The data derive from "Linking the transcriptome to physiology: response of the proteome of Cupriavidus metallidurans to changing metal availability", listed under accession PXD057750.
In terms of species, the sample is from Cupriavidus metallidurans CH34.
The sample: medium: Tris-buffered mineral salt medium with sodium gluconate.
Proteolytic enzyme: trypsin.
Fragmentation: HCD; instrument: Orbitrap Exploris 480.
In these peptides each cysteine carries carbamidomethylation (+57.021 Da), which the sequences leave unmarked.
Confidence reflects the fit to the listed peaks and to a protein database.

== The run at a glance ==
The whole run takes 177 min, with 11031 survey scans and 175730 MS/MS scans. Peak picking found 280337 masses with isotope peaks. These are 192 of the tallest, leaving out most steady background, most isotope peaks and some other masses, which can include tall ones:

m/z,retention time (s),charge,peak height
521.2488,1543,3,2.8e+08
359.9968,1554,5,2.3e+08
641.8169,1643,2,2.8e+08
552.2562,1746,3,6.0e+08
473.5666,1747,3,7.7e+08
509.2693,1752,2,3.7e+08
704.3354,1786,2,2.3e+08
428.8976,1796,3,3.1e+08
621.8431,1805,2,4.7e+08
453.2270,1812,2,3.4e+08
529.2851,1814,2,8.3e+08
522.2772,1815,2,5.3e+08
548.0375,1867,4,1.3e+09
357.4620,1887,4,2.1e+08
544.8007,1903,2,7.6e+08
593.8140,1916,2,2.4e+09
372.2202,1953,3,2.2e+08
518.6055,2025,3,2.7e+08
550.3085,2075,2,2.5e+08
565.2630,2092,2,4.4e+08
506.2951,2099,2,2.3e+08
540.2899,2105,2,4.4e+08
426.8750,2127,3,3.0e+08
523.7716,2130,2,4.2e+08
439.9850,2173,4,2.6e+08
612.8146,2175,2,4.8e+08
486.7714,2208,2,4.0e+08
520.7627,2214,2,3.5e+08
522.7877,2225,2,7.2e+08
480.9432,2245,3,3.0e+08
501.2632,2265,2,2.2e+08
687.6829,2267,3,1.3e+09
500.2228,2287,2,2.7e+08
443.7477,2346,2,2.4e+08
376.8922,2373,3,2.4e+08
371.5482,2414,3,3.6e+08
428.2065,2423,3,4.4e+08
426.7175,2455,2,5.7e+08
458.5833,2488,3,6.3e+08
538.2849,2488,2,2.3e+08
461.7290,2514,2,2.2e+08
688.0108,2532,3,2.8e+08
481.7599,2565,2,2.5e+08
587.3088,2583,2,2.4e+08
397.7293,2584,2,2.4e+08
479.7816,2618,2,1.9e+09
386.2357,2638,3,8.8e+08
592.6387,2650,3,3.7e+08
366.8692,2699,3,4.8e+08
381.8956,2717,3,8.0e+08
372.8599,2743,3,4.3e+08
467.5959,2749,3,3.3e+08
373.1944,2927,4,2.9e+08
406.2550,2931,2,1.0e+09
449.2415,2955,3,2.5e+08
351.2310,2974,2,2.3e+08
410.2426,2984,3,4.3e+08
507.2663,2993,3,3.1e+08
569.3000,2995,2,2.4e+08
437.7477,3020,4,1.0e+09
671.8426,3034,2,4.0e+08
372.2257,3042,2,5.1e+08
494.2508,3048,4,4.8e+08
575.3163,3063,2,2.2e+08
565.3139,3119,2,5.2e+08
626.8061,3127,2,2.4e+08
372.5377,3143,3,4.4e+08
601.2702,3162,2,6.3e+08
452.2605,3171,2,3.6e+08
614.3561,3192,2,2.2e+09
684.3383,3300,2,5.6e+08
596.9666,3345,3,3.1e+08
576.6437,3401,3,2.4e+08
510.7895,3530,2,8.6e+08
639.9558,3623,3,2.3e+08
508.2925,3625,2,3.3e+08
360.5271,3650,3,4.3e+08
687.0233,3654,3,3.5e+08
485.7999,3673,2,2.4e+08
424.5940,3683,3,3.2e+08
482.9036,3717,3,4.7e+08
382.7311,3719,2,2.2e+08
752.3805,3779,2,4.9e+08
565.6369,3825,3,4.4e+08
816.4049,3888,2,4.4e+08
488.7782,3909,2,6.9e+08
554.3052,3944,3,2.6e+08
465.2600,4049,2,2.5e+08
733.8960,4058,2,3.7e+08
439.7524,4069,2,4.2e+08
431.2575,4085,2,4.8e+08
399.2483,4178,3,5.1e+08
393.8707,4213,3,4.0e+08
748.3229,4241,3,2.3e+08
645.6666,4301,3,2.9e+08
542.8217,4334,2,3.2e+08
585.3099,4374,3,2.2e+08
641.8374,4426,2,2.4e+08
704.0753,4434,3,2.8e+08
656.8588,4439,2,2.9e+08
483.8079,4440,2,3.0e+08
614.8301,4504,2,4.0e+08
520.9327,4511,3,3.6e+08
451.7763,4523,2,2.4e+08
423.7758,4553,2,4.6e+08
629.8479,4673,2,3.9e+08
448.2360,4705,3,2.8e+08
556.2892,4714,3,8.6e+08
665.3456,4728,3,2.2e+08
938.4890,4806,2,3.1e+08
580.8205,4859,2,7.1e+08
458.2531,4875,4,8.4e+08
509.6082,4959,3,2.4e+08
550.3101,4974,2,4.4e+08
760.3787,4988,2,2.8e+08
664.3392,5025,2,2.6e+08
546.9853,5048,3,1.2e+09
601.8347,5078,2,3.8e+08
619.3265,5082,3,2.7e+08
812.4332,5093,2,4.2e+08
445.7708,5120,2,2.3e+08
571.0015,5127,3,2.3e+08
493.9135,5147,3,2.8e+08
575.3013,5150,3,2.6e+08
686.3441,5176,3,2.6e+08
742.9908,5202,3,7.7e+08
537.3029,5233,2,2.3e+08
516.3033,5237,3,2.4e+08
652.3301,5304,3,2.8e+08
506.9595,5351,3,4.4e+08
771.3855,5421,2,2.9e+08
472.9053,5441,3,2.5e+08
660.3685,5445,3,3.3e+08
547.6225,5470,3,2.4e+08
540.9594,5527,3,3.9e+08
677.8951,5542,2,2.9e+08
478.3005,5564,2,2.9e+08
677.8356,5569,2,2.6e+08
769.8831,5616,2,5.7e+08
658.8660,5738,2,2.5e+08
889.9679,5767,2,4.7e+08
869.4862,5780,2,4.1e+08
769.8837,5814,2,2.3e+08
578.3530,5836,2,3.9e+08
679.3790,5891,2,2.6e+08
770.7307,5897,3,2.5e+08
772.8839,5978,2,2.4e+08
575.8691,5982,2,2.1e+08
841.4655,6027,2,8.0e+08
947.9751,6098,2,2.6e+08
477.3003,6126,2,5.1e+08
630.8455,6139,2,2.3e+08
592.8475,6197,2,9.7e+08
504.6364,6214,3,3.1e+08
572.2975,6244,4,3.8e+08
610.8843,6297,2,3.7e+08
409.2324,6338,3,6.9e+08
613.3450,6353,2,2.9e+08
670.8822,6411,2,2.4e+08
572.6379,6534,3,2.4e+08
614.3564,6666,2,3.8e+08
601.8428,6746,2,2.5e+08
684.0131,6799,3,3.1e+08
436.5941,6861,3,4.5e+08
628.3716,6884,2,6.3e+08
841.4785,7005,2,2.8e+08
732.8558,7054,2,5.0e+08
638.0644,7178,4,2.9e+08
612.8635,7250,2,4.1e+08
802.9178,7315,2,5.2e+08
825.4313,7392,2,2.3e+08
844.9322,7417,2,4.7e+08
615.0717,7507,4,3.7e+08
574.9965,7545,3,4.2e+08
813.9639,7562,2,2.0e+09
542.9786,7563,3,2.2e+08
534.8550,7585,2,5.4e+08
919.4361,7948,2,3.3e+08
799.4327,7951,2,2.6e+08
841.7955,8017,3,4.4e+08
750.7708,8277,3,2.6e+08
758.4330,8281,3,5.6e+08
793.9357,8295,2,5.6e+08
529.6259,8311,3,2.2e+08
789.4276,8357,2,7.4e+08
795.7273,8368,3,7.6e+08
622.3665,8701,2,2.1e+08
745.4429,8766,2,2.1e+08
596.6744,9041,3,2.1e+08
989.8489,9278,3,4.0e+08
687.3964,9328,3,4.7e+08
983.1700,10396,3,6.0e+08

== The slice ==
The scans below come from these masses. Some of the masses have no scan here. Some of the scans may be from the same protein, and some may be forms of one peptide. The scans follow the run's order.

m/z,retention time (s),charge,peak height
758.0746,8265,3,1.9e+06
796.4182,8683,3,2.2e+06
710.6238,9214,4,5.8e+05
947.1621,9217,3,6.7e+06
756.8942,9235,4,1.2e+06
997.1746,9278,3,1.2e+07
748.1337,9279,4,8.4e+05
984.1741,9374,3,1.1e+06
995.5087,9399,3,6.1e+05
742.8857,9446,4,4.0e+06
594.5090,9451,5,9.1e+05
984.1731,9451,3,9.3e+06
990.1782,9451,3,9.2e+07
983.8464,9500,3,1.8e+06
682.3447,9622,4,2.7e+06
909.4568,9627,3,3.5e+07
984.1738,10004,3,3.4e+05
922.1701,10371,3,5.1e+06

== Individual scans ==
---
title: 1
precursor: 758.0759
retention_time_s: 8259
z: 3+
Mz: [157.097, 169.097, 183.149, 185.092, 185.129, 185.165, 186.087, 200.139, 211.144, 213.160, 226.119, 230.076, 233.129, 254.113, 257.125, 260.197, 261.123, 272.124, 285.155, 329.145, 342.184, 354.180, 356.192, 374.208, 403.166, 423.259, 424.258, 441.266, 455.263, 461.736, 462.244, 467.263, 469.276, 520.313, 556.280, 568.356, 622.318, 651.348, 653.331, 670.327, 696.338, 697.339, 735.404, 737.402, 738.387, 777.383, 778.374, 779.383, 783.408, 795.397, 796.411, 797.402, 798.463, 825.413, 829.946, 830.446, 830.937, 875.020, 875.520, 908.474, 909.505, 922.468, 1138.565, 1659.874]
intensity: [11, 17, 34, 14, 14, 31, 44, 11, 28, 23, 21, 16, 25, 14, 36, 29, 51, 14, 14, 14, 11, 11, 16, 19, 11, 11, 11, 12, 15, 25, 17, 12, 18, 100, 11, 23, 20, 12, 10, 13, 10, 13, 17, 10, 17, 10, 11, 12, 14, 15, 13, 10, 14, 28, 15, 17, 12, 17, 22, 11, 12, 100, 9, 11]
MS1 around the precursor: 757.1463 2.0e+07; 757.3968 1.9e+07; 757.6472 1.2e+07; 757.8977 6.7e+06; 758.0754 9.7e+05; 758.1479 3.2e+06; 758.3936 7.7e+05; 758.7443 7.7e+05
Fragment annotation: {"260.197": "y2", "423.259": "y3", "520.313": "y4", "651.348": "y5", "738.387": "y6", "825.413": "y7", "922.468": "y8", "461.736": "y8^2+", "213.160": "b2", "469.276": "b5", "568.356": "b6", "909.505": "b9", "795.397": "y14-18^2+", "185.165": "a2", "254.113": "internal PSS-18", "257.125": "internal AGQ", "272.124": "internal PSS", "285.155": "internal GQV", "329.145": "internal VDN", "342.184": "internal PIM", "356.192": "internal AGQV", "374.208": "internal PYI", "403.166": "internal PSSM", "556.280": "internal PIMVD"}
ID: VLAGQVPIMVDNLPSSMPYIK
P(correct): 0.99
From: Extra-cytoplasmic Solute Receptor protein (bug, Q1LR19)

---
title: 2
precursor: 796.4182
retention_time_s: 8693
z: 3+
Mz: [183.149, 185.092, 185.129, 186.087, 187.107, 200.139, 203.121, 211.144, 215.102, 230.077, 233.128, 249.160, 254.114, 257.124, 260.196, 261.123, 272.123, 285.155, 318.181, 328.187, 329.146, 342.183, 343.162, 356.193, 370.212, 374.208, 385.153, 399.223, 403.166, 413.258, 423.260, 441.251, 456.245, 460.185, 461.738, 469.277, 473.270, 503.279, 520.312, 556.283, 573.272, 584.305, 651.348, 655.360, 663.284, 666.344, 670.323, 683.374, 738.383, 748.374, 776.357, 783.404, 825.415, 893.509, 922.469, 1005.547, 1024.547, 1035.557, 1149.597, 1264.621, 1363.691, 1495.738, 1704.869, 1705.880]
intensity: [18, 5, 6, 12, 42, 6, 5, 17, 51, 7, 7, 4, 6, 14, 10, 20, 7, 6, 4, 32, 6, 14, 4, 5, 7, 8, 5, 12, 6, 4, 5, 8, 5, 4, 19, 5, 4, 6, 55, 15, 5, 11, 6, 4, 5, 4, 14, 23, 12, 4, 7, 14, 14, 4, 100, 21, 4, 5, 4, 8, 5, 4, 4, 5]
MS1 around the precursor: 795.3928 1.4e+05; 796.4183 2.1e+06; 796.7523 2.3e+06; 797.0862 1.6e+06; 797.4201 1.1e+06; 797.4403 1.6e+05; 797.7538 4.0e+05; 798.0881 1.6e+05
Relative to scan 1, this peptide measures about 115.03 Da heavier. Recurring here: scan 1's y2, y3, y4, y5, y6, y7, y8 and y8^2+. Shifted by that mass: that scan's b2 to 328.187 (b3 here), b5 to 584.305 (b6 here), b6 to 683.374 (b7 here), b9 to 1024.547 (b10 here).
Fragment annotation: {"260.196": "y2", "423.260": "y3", "520.312": "y4", "651.348": "y5", "738.383": "y6", "825.415": "y7", "922.469": "y8", "461.738": "y8^2+", "1035.557": "y9", "1149.597": "y10", "1264.621": "y11", "1363.691": "y12", "1704.869": "y15", "215.102": "b2", "328.187": "b3", "399.223": "b4", "456.245": "b5", "584.305": "b6", "683.374": "b7", "893.509": "b9", "1024.547": "b10", "666.344": "b7-17", "187.107": "a2", "183.149": "internal PI-28", "185.092": "internal PS", "185.129": "internal LA", "186.087": "internal GQ", "211.144": "internal PI", "230.077": "internal DN", "233.128": "internal PY-28", "254.114": "internal PSS-18", "257.124": "internal AGQ", "261.123": "internal PY", "272.123": "internal PSS", "285.155": "internal GQV", "329.146": "internal VDN", "342.183": "internal PIM", "343.162": "internal DNL", "356.193": "internal AGQV", "374.208": "internal PYI", "403.166": "internal PSSM", "441.251": "internal VPIM", "460.185": "internal MVDN", "556.283": "internal PIMVD", "663.284": "internal PSSMPY", "670.323": "internal PIMVDN", "1705.880": "y15 13C"}
ID: DVLAGQVPIMVDNLPSSMPYIK
P(correct): 0.99
From: Extra-cytoplasmic Solute Receptor protein (bug, Q1LR19)

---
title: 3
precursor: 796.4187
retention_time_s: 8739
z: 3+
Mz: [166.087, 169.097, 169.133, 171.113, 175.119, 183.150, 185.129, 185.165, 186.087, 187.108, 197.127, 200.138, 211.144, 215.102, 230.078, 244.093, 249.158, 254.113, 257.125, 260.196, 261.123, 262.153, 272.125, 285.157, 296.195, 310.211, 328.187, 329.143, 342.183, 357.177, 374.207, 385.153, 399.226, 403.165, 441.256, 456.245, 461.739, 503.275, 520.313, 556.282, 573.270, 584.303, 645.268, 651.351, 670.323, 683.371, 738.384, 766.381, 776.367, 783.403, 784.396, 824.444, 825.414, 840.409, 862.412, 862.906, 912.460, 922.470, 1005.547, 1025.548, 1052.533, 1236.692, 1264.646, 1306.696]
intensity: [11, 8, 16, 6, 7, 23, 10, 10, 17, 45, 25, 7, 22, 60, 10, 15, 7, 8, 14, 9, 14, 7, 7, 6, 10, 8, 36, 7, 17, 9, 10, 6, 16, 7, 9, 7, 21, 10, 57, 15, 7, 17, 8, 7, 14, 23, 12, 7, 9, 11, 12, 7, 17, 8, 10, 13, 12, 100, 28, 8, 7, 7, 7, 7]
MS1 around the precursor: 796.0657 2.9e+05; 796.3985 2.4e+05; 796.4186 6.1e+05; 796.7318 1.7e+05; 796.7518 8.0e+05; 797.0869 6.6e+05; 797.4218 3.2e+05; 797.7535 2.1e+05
The same precursor as scan 2. Shared peaks include scan 2's b7, y2, y4, y5, y6, y7, y8 and y8^2+.
Fragment annotation: {"260.196": "y2", "520.313": "y4", "651.351": "y5", "738.384": "y6", "825.414": "y7", "922.470": "y8", "461.739": "y8^2+", "215.102": "b2", "328.187": "b3", "399.226": "b4", "456.245": "b5", "584.303": "b6", "683.371": "b7", "187.108": "a2", "169.133": "internal VP-28", "183.150": "internal PI-28", "185.129": "internal LA", "186.087": "internal GQ", "197.127": "internal VP", "211.144": "internal PI", "230.078": "internal DN", "254.113": "internal PSS-18", "257.125": "internal AGQ", "261.123": "internal PY", "272.125": "internal PSS", "285.157": "internal GQV", "310.211": "internal VPI", "329.143": "internal VDN", "342.183": "internal PIM", "374.207": "internal PYI", "403.165": "internal PSSM", "441.256": "internal VPIM", "556.282": "internal PIMVD", "670.323": "internal PIMVDN"}
ID: DVLAGQVPIMVDNLPSSMPYIK
P(correct): 0.99
From: Extra-cytoplasmic Solute Receptor protein (bug, Q1LR19)

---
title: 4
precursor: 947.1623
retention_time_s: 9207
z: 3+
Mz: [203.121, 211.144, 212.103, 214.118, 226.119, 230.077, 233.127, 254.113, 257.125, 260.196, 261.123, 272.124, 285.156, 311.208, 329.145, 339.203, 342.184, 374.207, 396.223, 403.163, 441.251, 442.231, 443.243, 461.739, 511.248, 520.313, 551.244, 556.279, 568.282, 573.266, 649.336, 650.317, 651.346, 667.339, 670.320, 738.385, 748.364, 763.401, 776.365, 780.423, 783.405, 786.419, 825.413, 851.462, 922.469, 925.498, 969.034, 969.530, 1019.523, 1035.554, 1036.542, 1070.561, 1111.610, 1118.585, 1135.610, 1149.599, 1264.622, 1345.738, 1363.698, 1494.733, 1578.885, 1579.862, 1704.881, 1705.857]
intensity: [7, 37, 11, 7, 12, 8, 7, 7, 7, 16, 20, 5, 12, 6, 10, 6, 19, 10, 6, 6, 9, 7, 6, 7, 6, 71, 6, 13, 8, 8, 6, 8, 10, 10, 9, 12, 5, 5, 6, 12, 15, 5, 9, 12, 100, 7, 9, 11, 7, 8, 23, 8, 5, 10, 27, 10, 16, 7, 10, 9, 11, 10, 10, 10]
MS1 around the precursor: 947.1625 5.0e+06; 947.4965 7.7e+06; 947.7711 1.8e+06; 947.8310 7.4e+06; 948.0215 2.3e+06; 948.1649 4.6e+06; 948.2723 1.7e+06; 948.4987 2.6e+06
Relative to scan 3, the neutral mass is about 452.23 Da heavier. The peaks in common include scan 3's y2, y4, y5, y6, y7, y8 and y8^2+. Shifted by that mass: scan 3's b2 to 667.339 (b7 here), b3 to 780.423 (b8 here), b4 to 851.462 (b9 here), b6 to 1036.542 (b11 here), b7 to 1135.610 (b12 here).
Fragment annotation: {"260.196": "y2", "520.313": "y4", "651.346": "y5", "738.385": "y6", "825.413": "y7", "922.469": "y8", "461.739": "y8^2+", "1035.554": "y9", "1149.599": "y10", "1264.622": "y11", "1363.698": "y12", "1494.733": "y13", "1704.881": "y15", "226.119": "b3", "339.203": "b4", "667.339": "b7", "780.423": "b8", "851.462": "b9", "1036.542": "b11", "1135.610": "b12", "1345.738": "b14", "551.244": "b6-17", "649.336": "b7-18", "650.317": "b7-17", "763.401": "b8-17", "1019.523": "b11-17", "1118.585": "b12-17", "311.208": "a4", "211.144": "internal PI", "230.077": "internal ND", "233.127": "internal PY-28", "254.113": "internal PSS-18", "257.125": "internal AGQ", "261.123": "internal PY", "272.124": "internal PSS", "285.156": "internal GQV", "329.145": "internal NDV", "342.184": "internal PIM", "374.207": "internal PYI", "396.223": "internal PALN", "403.163": "internal PSSM", "441.251": "internal VPIM", "442.231": "internal LNDV", "511.248": "internal PALND", "556.279": "internal PIMVD", "670.320": "internal PIMVDN"}
ID: GPALNDVLAGQVPIMVDNLPSSMPYIK
P(correct): 0.99
From: Extra-cytoplasmic Solute Receptor protein (bug, Q1LR19)

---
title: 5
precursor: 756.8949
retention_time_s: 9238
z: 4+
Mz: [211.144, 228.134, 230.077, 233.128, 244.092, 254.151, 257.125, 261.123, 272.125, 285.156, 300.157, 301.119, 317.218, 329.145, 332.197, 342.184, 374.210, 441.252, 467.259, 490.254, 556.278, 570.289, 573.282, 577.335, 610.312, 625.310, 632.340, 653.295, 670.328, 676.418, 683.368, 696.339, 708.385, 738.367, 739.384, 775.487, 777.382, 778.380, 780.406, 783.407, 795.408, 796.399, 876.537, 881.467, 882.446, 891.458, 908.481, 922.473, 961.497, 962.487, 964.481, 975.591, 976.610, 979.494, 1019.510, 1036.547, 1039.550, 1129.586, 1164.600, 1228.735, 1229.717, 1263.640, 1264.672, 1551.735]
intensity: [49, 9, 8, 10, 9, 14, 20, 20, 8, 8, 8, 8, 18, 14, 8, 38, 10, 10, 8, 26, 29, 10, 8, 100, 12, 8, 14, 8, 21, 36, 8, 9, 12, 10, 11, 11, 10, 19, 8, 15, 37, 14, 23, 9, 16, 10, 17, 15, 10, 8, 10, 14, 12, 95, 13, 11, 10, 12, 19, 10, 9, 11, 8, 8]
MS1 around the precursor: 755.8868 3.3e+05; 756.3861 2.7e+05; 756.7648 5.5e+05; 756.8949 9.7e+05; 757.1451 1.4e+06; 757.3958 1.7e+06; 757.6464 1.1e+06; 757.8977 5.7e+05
Fragment annotation: no assignments
ID: not identified

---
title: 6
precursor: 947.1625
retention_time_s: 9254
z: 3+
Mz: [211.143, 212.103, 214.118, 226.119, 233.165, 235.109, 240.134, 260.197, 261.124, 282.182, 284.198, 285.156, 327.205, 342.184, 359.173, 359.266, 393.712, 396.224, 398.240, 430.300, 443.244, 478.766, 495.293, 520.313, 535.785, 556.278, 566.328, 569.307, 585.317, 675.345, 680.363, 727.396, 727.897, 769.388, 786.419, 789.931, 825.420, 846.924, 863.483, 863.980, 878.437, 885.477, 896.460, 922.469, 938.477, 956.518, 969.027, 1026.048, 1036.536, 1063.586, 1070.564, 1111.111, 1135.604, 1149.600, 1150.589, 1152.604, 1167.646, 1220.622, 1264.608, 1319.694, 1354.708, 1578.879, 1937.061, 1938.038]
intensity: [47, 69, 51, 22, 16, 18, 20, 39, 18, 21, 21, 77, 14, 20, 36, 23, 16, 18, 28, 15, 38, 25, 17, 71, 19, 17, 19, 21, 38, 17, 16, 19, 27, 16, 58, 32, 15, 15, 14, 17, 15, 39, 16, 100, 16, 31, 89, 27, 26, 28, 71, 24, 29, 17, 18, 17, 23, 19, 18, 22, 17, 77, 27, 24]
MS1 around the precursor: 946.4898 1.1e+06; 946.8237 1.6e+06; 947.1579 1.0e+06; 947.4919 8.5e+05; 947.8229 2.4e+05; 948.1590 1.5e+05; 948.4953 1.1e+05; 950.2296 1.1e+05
The same precursor as scan 4. Recurring here: scan 4's b11, b12, y2, y4, y7, y8, y10 and y11.
Fragment annotation: {"260.197": "y2", "520.313": "y4", "825.420": "y7", "922.469": "y8", "1149.600": "y10", "1264.608": "y11", "226.119": "b3", "1036.536": "b11", "1135.604": "b12"}
ID: GPALNDVLAGQVPIMVDNLPSSMPYIK
P(correct): 0.90
From: Extra-cytoplasmic Solute Receptor protein (bug, Q1LR19)

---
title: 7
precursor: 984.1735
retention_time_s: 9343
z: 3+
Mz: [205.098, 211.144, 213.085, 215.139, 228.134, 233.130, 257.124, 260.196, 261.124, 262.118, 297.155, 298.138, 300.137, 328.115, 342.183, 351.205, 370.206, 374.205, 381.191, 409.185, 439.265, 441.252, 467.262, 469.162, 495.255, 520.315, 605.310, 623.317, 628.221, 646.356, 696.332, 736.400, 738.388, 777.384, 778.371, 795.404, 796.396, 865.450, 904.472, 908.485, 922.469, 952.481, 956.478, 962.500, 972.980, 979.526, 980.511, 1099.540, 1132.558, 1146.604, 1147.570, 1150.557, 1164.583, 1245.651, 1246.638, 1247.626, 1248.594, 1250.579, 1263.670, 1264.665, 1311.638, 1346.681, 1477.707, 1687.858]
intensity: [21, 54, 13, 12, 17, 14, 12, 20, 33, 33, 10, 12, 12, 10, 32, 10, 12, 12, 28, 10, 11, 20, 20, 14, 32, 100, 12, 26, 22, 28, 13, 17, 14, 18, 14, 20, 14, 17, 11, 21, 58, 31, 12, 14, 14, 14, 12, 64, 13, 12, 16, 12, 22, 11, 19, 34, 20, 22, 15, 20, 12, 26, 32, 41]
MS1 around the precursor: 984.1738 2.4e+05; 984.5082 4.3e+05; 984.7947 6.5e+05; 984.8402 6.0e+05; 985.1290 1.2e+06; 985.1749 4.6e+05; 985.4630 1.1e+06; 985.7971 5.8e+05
Compared with scan 6, this peptide measures about 111.03 Da heavier. Recurring here: that scan's y2, y4 and y8.
Fragment annotation: {"260.196": "y2", "520.315": "y4", "738.388": "y6", "922.469": "y8", "1132.558": "y10", "1346.681": "y12", "1477.707": "y13", "1687.858": "y15", "467.262": "b6", "696.332": "b8", "795.404": "b9", "908.485": "b10", "979.526": "b11", "1164.583": "b13", "1263.670": "b14", "904.472": "y8-18", "777.384": "b9-18", "778.371": "b9-17", "962.500": "b11-17", "1146.604": "b13-18", "1147.570": "b13-17", "1245.651": "b14-18", "1246.638": "b14-17", "439.265": "a6", "257.124": "internal AGQ", "297.155": "internal AGPA", "342.183": "internal PIM", "370.206": "internal LAGQ", "374.205": "internal PYI", "441.252": "internal VPIM", "1264.665": "b14 13C"}
ID: GAGPALNDVLAGQVPIMVDN[Ammonia-loss]LPSSMPYIK
P(correct): 0.70
From: Extra-cytoplasmic Solute Receptor protein (bug, Q1LR19), if the peptide is right

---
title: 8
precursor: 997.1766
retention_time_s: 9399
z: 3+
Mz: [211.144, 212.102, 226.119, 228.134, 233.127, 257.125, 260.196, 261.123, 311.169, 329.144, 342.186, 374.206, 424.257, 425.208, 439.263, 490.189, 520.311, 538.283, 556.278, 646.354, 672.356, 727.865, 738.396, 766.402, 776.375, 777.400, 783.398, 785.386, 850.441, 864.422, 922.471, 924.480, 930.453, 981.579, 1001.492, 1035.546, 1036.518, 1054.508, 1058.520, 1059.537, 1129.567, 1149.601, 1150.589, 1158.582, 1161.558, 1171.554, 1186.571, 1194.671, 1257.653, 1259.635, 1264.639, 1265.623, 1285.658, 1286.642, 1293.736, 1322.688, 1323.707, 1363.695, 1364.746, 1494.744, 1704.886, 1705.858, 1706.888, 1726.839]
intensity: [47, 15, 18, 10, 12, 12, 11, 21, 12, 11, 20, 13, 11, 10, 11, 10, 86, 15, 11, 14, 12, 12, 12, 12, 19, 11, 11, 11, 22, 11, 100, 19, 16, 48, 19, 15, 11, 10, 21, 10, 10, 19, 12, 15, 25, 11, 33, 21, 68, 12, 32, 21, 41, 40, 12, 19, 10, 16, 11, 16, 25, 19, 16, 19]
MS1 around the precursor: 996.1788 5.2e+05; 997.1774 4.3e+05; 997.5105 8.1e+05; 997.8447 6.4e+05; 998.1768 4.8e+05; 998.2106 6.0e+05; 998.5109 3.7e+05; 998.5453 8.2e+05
Relative to scan 6, the neutral mass is about 150.04 Da heavier. The peaks in common include scan 6's y2, y4, y8 and y10. Moved by the same mass: scan 6's b11 to 1186.571 (b13 here), b12 to 1285.658 (b14 here).
Fragment annotation: {"260.196": "y2", "520.311": "y4", "738.396": "y6", "922.471": "y8", "1035.546": "y9", "1149.601": "y10", "1264.639": "y11", "1363.695": "y12", "1494.744": "y13", "1704.886": "y15", "930.453": "b10", "1001.492": "b11", "1058.520": "b12", "1186.571": "b13", "1285.658": "b14", "1158.582": "a13", "1257.653": "a14", "226.119": "internal AGP", "257.125": "internal AGQ", "329.144": "internal VDN", "342.186": "internal PIM", "374.206": "internal PYI", "556.278": "internal PIMVD"}
ID: GAGPALNDVLAGQVPIMVDNLPSSMPYIK with a sodium ion in place of a proton (+21.982 Da) (unlocalised)
P(correct): 0.90
From: Extra-cytoplasmic Solute Receptor protein (bug, Q1LR19)

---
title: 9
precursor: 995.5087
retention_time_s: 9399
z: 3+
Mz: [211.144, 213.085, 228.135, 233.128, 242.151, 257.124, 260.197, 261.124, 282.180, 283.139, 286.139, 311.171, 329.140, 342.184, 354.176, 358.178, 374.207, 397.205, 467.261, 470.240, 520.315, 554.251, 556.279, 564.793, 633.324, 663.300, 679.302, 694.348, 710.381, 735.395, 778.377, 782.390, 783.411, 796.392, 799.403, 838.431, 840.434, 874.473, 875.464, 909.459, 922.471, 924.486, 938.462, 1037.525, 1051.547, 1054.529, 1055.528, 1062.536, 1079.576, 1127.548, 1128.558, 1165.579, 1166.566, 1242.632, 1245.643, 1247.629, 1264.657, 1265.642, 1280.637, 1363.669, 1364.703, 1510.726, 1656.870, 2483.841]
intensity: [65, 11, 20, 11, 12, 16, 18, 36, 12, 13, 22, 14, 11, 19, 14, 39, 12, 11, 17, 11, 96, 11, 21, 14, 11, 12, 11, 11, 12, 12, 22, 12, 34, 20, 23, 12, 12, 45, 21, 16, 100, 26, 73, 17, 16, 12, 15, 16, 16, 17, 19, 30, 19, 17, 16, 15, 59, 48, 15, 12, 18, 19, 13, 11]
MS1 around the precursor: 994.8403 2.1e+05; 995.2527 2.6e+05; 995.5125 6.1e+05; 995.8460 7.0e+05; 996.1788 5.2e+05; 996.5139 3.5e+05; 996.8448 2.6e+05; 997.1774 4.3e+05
Fragment annotation: {"260.197": "y2", "520.315": "y4", "938.462": "y8", "1051.547": "y9", "1510.726": "y13", "283.139": "b4", "354.176": "b5", "467.261": "b6", "796.392": "b9", "909.459": "b10", "1037.525": "b12", "1165.579": "b13", "1264.657": "b14", "1656.870": "y15-64", "679.302": "b8-18", "778.377": "b9-18", "1247.629": "b14-17", "242.151": "internal LAG", "257.124": "internal AGQ", "282.180": "internal PAL", "342.184": "internal PIM", "374.207": "internal PYI", "397.205": "internal PALN[Deamidated]", "556.279": "internal PIMVD"}
ID: GAGPALN[Deamidated]DVLAGQVPIMVDNLPSSM[Oxidation]PYIK
P(correct): 0.90
From: Extra-cytoplasmic Solute Receptor protein (bug, Q1LR19)

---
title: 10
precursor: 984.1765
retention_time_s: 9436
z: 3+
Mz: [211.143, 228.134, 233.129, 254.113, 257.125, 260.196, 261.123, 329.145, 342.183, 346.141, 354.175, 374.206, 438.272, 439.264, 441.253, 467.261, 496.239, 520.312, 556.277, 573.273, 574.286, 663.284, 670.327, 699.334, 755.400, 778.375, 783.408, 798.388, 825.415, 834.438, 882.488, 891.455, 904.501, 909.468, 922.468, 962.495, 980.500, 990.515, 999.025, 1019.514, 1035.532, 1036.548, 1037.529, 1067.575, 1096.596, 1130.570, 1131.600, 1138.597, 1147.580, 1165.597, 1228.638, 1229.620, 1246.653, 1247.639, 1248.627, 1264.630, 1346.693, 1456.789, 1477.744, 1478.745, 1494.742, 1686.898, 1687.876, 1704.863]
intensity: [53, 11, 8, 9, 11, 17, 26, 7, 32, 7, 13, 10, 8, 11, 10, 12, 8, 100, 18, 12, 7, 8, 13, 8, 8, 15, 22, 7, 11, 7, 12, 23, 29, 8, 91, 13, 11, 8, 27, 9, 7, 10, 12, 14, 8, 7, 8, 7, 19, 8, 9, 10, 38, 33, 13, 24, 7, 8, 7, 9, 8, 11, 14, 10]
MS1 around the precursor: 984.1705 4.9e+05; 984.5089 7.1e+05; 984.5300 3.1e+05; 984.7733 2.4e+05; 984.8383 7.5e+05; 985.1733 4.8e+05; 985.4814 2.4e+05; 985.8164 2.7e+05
Relative to scan 8, this peptide measures about 39.00 Da lighter. Shared peaks include that scan's y2, y4, y8, y11, y13 and y15. Shifted by that mass: that scan's b10 to 891.455, b11 to 962.495, b12 to 1019.514, b13 to 1147.580, b14 to 1246.653.
Fragment annotation: {"260.196": "y2", "520.312": "y4", "825.415": "y7", "922.468": "y8", "1264.630": "y11", "1494.742": "y13", "1704.863": "y15", "354.175": "b5", "467.261": "b6", "778.375": "b9", "891.455": "b10", "962.495": "b11", "1019.514": "b12", "1147.580": "b13", "1246.653": "b14", "1456.789": "b16", "1686.898": "b18", "1131.600": "y10-18", "1228.638": "b14-18", "1229.620": "b14-17", "439.264": "a6", "211.143": "internal PI", "228.134": "internal QV", "233.129": "internal PY-28", "257.125": "internal AGQ", "261.123": "internal PY", "329.145": "internal VDN", "342.183": "internal PIM", "346.141": "internal MVD", "374.206": "internal PYI", "438.272": "internal QVPI", "441.253": "internal VPIM", "556.277": "internal PIMVD", "663.284": "internal PSSMPY", "670.327": "internal PIMVDN"}
ID: GAGPALN[Ammonia-loss]DVLAGQVPIMVDNLPSSMPYIK
P(correct): 0.70
From: Extra-cytoplasmic Solute Receptor protein (bug, Q1LR19), if the peptide is right

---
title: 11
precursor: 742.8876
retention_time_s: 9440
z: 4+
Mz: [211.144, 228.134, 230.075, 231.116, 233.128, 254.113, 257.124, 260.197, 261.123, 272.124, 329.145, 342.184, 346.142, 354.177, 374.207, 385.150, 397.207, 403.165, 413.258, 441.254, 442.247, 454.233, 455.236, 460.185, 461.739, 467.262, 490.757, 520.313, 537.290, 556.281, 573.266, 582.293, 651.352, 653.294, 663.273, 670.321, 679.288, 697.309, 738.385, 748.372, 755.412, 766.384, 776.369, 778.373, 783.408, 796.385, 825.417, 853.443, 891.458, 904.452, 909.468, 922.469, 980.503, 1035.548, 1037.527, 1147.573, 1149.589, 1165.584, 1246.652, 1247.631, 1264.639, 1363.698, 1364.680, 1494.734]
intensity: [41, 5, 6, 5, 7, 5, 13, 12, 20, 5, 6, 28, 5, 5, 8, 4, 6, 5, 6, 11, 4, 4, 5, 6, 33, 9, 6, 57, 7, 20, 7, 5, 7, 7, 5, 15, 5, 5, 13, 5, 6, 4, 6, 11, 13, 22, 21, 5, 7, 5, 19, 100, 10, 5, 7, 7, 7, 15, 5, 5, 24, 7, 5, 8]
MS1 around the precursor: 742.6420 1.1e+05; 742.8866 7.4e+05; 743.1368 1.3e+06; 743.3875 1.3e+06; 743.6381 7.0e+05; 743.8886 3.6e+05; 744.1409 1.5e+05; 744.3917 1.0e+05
Against scan 9, this peptide measures about 15.98 Da lighter. The peaks in common include that scan's b5, b6, b9, b10, b12, b13, y2 and y4. Moved by the same mass: scan 9's y8 to 922.469, y9 to 1035.548, y13 to 1494.734.
Fragment annotation: {"260.197": "y2", "520.313": "y4", "651.352": "y5", "738.385": "y6", "825.417": "y7", "922.469": "y8", "461.739": "y8^2+", "1035.548": "y9", "1149.589": "y10", "1363.698": "y12", "1494.734": "y13", "354.177": "b5", "467.262": "b6", "582.293": "b7", "697.309": "b8", "796.385": "b9", "909.468": "b10", "980.503": "b11", "1037.527": "b12", "1165.584": "b13", "904.452": "y8-18", "778.373": "b9-18", "891.458": "b10-18", "1147.573": "b13-18", "1246.652": "b14-18", "1247.631": "b14-17", "211.144": "internal PI", "228.134": "internal QV", "230.075": "internal DN", "231.116": "internal MV", "233.128": "internal PY-28", "254.113": "internal PSS-18", "257.124": "internal AGQ", "261.123": "internal PY", "272.124": "internal PSS", "329.145": "internal VDN", "342.184": "internal PIM", "346.142": "internal MVD", "374.207": "internal PYI", "397.207": "internal PALN[Deamidated]", "403.165": "internal PSSM", "441.254": "internal VPIM", "460.185": "internal MVDN", "556.281": "internal PIMVD", "670.321": "internal PIMVDN"}
ID: GAGPALN[Deamidated]DVLAGQVPIMVDNLPSSMPYIK
P(correct): 0.98
From: Extra-cytoplasmic Solute Receptor protein (bug, Q1LR19)

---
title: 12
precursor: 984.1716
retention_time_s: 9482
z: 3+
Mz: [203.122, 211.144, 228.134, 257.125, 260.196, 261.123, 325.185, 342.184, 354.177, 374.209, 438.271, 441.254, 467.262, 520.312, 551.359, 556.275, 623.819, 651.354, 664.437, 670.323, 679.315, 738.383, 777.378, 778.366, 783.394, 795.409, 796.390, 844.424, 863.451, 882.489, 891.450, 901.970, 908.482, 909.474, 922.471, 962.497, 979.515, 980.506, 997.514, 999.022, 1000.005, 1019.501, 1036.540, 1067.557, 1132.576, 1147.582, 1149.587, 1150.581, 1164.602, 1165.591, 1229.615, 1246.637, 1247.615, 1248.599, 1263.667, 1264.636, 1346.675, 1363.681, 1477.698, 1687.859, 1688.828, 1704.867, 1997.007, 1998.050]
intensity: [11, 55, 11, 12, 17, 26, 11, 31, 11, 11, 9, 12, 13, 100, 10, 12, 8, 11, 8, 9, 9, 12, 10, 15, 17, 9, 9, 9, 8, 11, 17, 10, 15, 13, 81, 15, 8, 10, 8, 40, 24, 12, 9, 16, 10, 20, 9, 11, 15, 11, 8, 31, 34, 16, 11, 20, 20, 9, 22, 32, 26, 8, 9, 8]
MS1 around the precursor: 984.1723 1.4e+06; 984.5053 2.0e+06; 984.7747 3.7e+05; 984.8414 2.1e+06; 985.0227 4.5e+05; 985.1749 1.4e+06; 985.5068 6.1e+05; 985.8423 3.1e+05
Fragment annotation: no assignments
ID: no reliable match

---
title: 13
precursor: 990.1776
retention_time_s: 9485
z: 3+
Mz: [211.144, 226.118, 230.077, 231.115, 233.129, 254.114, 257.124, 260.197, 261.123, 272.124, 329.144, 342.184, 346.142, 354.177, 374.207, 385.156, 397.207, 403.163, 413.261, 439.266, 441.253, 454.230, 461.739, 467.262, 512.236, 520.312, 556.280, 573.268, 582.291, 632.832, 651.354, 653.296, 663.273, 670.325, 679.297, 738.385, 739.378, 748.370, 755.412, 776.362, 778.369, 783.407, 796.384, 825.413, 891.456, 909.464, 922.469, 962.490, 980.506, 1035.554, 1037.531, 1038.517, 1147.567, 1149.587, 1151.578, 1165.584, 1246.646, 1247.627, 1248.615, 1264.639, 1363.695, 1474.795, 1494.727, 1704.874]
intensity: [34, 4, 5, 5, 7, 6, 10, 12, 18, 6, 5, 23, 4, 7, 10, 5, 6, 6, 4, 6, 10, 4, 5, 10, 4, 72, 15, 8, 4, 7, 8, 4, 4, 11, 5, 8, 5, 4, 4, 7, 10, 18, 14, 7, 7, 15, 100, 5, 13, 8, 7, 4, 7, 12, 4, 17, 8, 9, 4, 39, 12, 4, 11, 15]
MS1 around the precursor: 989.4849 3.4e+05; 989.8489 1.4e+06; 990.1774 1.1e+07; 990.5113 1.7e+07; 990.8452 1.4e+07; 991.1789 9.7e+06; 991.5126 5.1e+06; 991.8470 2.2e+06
Same neutral mass as scan 11, at another charge. The peaks in common include that scan's y6, y7, y8, y8^2+, y9, y10, y12 and y13.
Fragment annotation: {"260.197": "y2", "520.312": "y4", "651.354": "y5", "738.385": "y6", "825.413": "y7", "922.469": "y8", "461.739": "y8^2+", "1035.554": "y9", "1149.587": "y10", "1363.695": "y12", "1494.727": "y13", "354.177": "b5", "467.262": "b6", "582.291": "b7", "796.384": "b9", "909.464": "b10", "980.506": "b11", "1037.531": "b12", "1165.584": "b13", "1264.639": "b14", "1474.795": "b16", "679.297": "b8-18", "778.369": "b9-18", "891.456": "b10-18", "962.490": "b11-18", "1147.567": "b13-18", "1246.646": "b14-18", "1247.627": "b14-17", "439.266": "a6", "211.144": "internal PI", "226.118": "internal AGP", "230.077": "internal DN", "231.115": "internal MV", "233.129": "internal PY-28", "254.114": "internal PSS-18", "257.124": "internal AGQ", "261.123": "internal PY", "272.124": "internal PSS", "329.144": "internal VDN", "342.184": "internal PIM", "346.142": "internal MVD", "374.207": "internal PYI", "397.207": "internal PALN[Deamidated]", "403.163": "internal PSSM", "441.253": "internal VPIM", "512.236": "internal PALN[Deamidated]D", "556.280": "internal PIMVD", "670.325": "internal PIMVDN"}
ID: GAGPALN[Deamidated]DVLAGQVPIMVDNLPSSMPYIK
P(correct): 0.98
From: Extra-cytoplasmic Solute Receptor protein (bug, Q1LR19)

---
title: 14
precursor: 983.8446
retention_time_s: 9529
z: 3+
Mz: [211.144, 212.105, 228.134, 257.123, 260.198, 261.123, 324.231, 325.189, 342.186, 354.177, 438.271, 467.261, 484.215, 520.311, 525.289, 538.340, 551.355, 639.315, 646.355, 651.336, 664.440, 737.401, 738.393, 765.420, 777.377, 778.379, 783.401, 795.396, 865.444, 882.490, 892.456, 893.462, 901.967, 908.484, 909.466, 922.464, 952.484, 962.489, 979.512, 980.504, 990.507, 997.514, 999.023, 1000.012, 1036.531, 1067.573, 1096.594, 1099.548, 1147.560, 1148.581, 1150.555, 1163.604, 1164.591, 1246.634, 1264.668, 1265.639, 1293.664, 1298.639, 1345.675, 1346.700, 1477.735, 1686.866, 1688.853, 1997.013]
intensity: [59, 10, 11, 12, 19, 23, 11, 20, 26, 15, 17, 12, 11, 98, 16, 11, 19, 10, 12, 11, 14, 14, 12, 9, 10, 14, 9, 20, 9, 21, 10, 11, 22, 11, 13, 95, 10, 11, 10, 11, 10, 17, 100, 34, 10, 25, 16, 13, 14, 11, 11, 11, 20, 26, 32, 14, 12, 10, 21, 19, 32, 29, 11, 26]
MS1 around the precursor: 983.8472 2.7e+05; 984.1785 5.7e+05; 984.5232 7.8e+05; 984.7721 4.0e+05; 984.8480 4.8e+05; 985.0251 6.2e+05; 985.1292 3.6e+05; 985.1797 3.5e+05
Compared with scan 13, the neutral mass is about 19.00 Da lighter. Shared peaks include scan 13's b5, b6, y2, y4, y6 and y8.
Fragment annotation: {"260.198": "y2", "520.311": "y4", "738.393": "y6", "922.464": "y8", "1246.634": "y11", "1345.675": "y12", "1686.866": "y15", "893.462": "y16^2+", "354.177": "b5", "467.261": "b6", "795.396": "b9", "908.484": "b10", "979.512": "b11", "1036.531": "b12", "1164.591": "b13", "777.377": "b9-18", "778.379": "b9-17", "962.489": "b11-17", "1147.560": "b13-17", "257.123": "internal AGQ", "325.189": "internal QVP", "342.186": "internal PIM", "438.271": "internal QVPI"}
ID: GAGPALNDVLAGQVPIMVD[Dehydrated]NLPSSMPYIK
P(correct): 0.85
From: Extra-cytoplasmic Solute Receptor protein (bug, Q1LR19)

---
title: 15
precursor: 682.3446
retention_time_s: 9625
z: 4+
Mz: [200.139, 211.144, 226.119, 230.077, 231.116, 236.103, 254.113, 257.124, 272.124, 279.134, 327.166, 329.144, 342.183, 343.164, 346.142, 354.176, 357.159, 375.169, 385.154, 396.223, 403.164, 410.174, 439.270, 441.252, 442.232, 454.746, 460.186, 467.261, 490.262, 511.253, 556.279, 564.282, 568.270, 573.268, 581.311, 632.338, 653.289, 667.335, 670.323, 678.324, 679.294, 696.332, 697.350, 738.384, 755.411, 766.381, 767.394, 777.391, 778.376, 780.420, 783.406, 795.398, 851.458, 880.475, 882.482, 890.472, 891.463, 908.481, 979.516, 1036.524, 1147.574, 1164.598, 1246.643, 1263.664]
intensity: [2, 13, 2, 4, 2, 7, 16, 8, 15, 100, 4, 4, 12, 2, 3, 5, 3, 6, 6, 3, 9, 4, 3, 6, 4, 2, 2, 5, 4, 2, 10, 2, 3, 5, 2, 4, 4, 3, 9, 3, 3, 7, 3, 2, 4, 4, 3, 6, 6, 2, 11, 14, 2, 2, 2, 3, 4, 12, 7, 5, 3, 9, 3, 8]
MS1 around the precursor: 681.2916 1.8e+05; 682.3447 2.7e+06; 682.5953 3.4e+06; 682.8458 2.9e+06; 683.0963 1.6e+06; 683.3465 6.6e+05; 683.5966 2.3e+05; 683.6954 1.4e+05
Against scan 14, this peptide measures about 223.16 Da lighter. The peaks in common include scan 14's b5, b6, b9, b10, b11 and b13.
Fragment annotation: {"279.134": "y2", "410.174": "y3", "354.176": "b5", "467.261": "b6", "696.332": "b8", "795.398": "b9", "908.481": "b10", "979.516": "b11", "1164.598": "b13", "1263.664": "b14", "564.282": "b7-17", "678.324": "b8-18", "777.391": "b9-18", "778.376": "b9-17", "890.472": "b10-18", "891.463": "b10-17", "1147.574": "b13-17", "1246.643": "b14-17", "211.144": "internal PI", "226.119": "internal AGP", "230.077": "internal ND", "231.116": "internal MV", "254.113": "internal PSS-18", "257.124": "internal AGQ", "272.124": "internal PSS", "329.144": "internal NDV", "342.183": "internal PIM", "346.142": "internal MVD", "396.223": "internal PALN", "403.164": "internal PSSM", "441.252": "internal VPIM", "442.232": "internal LNDV", "460.186": "internal MVDN", "511.253": "internal PALND", "556.279": "internal PIMVD", "670.323": "internal PIMVDN"}
ID: GAGPALNDVLAGQVPIMVDNLPSSMPY
P(correct): 0.90
From: Extra-cytoplasmic Solute Receptor protein (bug, Q1LR19)

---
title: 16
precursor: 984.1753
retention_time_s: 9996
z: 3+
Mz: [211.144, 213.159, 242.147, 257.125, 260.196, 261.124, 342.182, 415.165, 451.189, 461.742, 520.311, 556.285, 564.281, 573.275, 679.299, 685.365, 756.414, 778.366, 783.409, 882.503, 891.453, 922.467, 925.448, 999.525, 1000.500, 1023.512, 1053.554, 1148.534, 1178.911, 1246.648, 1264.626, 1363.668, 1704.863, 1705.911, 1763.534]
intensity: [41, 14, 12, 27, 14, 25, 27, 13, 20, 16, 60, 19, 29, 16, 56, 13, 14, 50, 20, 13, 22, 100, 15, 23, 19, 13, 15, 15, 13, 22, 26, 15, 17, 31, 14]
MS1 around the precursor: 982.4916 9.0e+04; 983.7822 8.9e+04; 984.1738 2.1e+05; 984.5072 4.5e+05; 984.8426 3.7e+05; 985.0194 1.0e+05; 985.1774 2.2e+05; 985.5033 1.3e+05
Fragment annotation: {"260.196": "y2", "520.311": "y4", "922.467": "y8", "461.742": "y8^2+", "1264.626": "y11", "1363.668": "y12", "1704.863": "y15", "564.281": "b7", "679.299": "b8", "778.366": "b9", "891.453": "b10", "1246.648": "b14", "211.144": "internal PI", "213.159": "internal VL", "242.147": "internal LAG", "257.125": "internal AGQ", "261.124": "internal PY", "342.182": "internal PIM"}
ID: GAGPALN[Ammonia-loss]DVLAGQVPIMVDNLPSSMPYIK
P(correct): 0.35
From: Extra-cytoplasmic Solute Receptor protein (bug, Q1LR19), if the peptide is right

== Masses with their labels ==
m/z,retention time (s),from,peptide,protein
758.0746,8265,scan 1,VLAGQVPIMVDNLPSSMPYIK,bug
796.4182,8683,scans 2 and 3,DVLAGQVPIMVDNLPSSMPYIK,bug
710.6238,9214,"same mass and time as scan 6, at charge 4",GPALNDVLAGQVPIMVDNLPSSMPYIK,bug
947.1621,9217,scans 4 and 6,GPALNDVLAGQVPIMVDNLPSSMPYIK,bug
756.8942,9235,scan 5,unknown,-
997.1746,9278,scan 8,GAGPALNDVLAGQVPIMVDNLPSSMPYIK with a sodium ion in place of a proton (+21.982 Da) (unlocalised),bug
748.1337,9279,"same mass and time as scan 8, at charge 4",GAGPALNDVLAGQVPIMVDNLPSSMPYIK with a sodium ion in place of a proton (+21.982 Da) (unlocalised),bug
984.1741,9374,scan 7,GAGPALNDVLAGQVPIMVDN[Ammonia-loss]LPSSMPYIK (uncertain),"bug, if the peptide is right"
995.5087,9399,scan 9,GAGPALN[Deamidated]DVLAGQVPIMVDNLPSSM[Oxidation]PYIK,bug
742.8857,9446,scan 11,GAGPALN[Deamidated]DVLAGQVPIMVDNLPSSMPYIK,bug
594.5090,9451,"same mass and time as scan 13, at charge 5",GAGPALN[Deamidated]DVLAGQVPIMVDNLPSSMPYIK,bug
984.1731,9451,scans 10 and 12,GAGPALN[Ammonia-loss]DVLAGQVPIMVDNLPSSMPYIK (uncertain),"bug, if the peptide is right"
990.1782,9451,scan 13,GAGPALN[Deamidated]DVLAGQVPIMVDNLPSSMPYIK,bug
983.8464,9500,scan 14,GAGPALNDVLAGQVPIMVD[Dehydrated]NLPSSMPYIK,bug
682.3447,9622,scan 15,GAGPALNDVLAGQVPIMVDNLPSSMPY,bug
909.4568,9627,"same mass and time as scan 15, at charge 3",GAGPALNDVLAGQVPIMVDNLPSSMPY,bug
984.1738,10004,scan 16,GAGPALN[Ammonia-loss]DVLAGQVPIMVDNLPSSMPYIK (only a guess),"bug, if the peptide is right"
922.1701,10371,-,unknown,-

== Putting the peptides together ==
- Scans 1, 2, 3, 4, 6, 8, 9, 11, 13, 14 and 15: 5 peptides of Extra-cytoplasmic Solute Receptor protein (bug, Q1LR19). These scans cover residues 188-216 of its 326 residues. Scans 7, 10 and 16 may belong here too.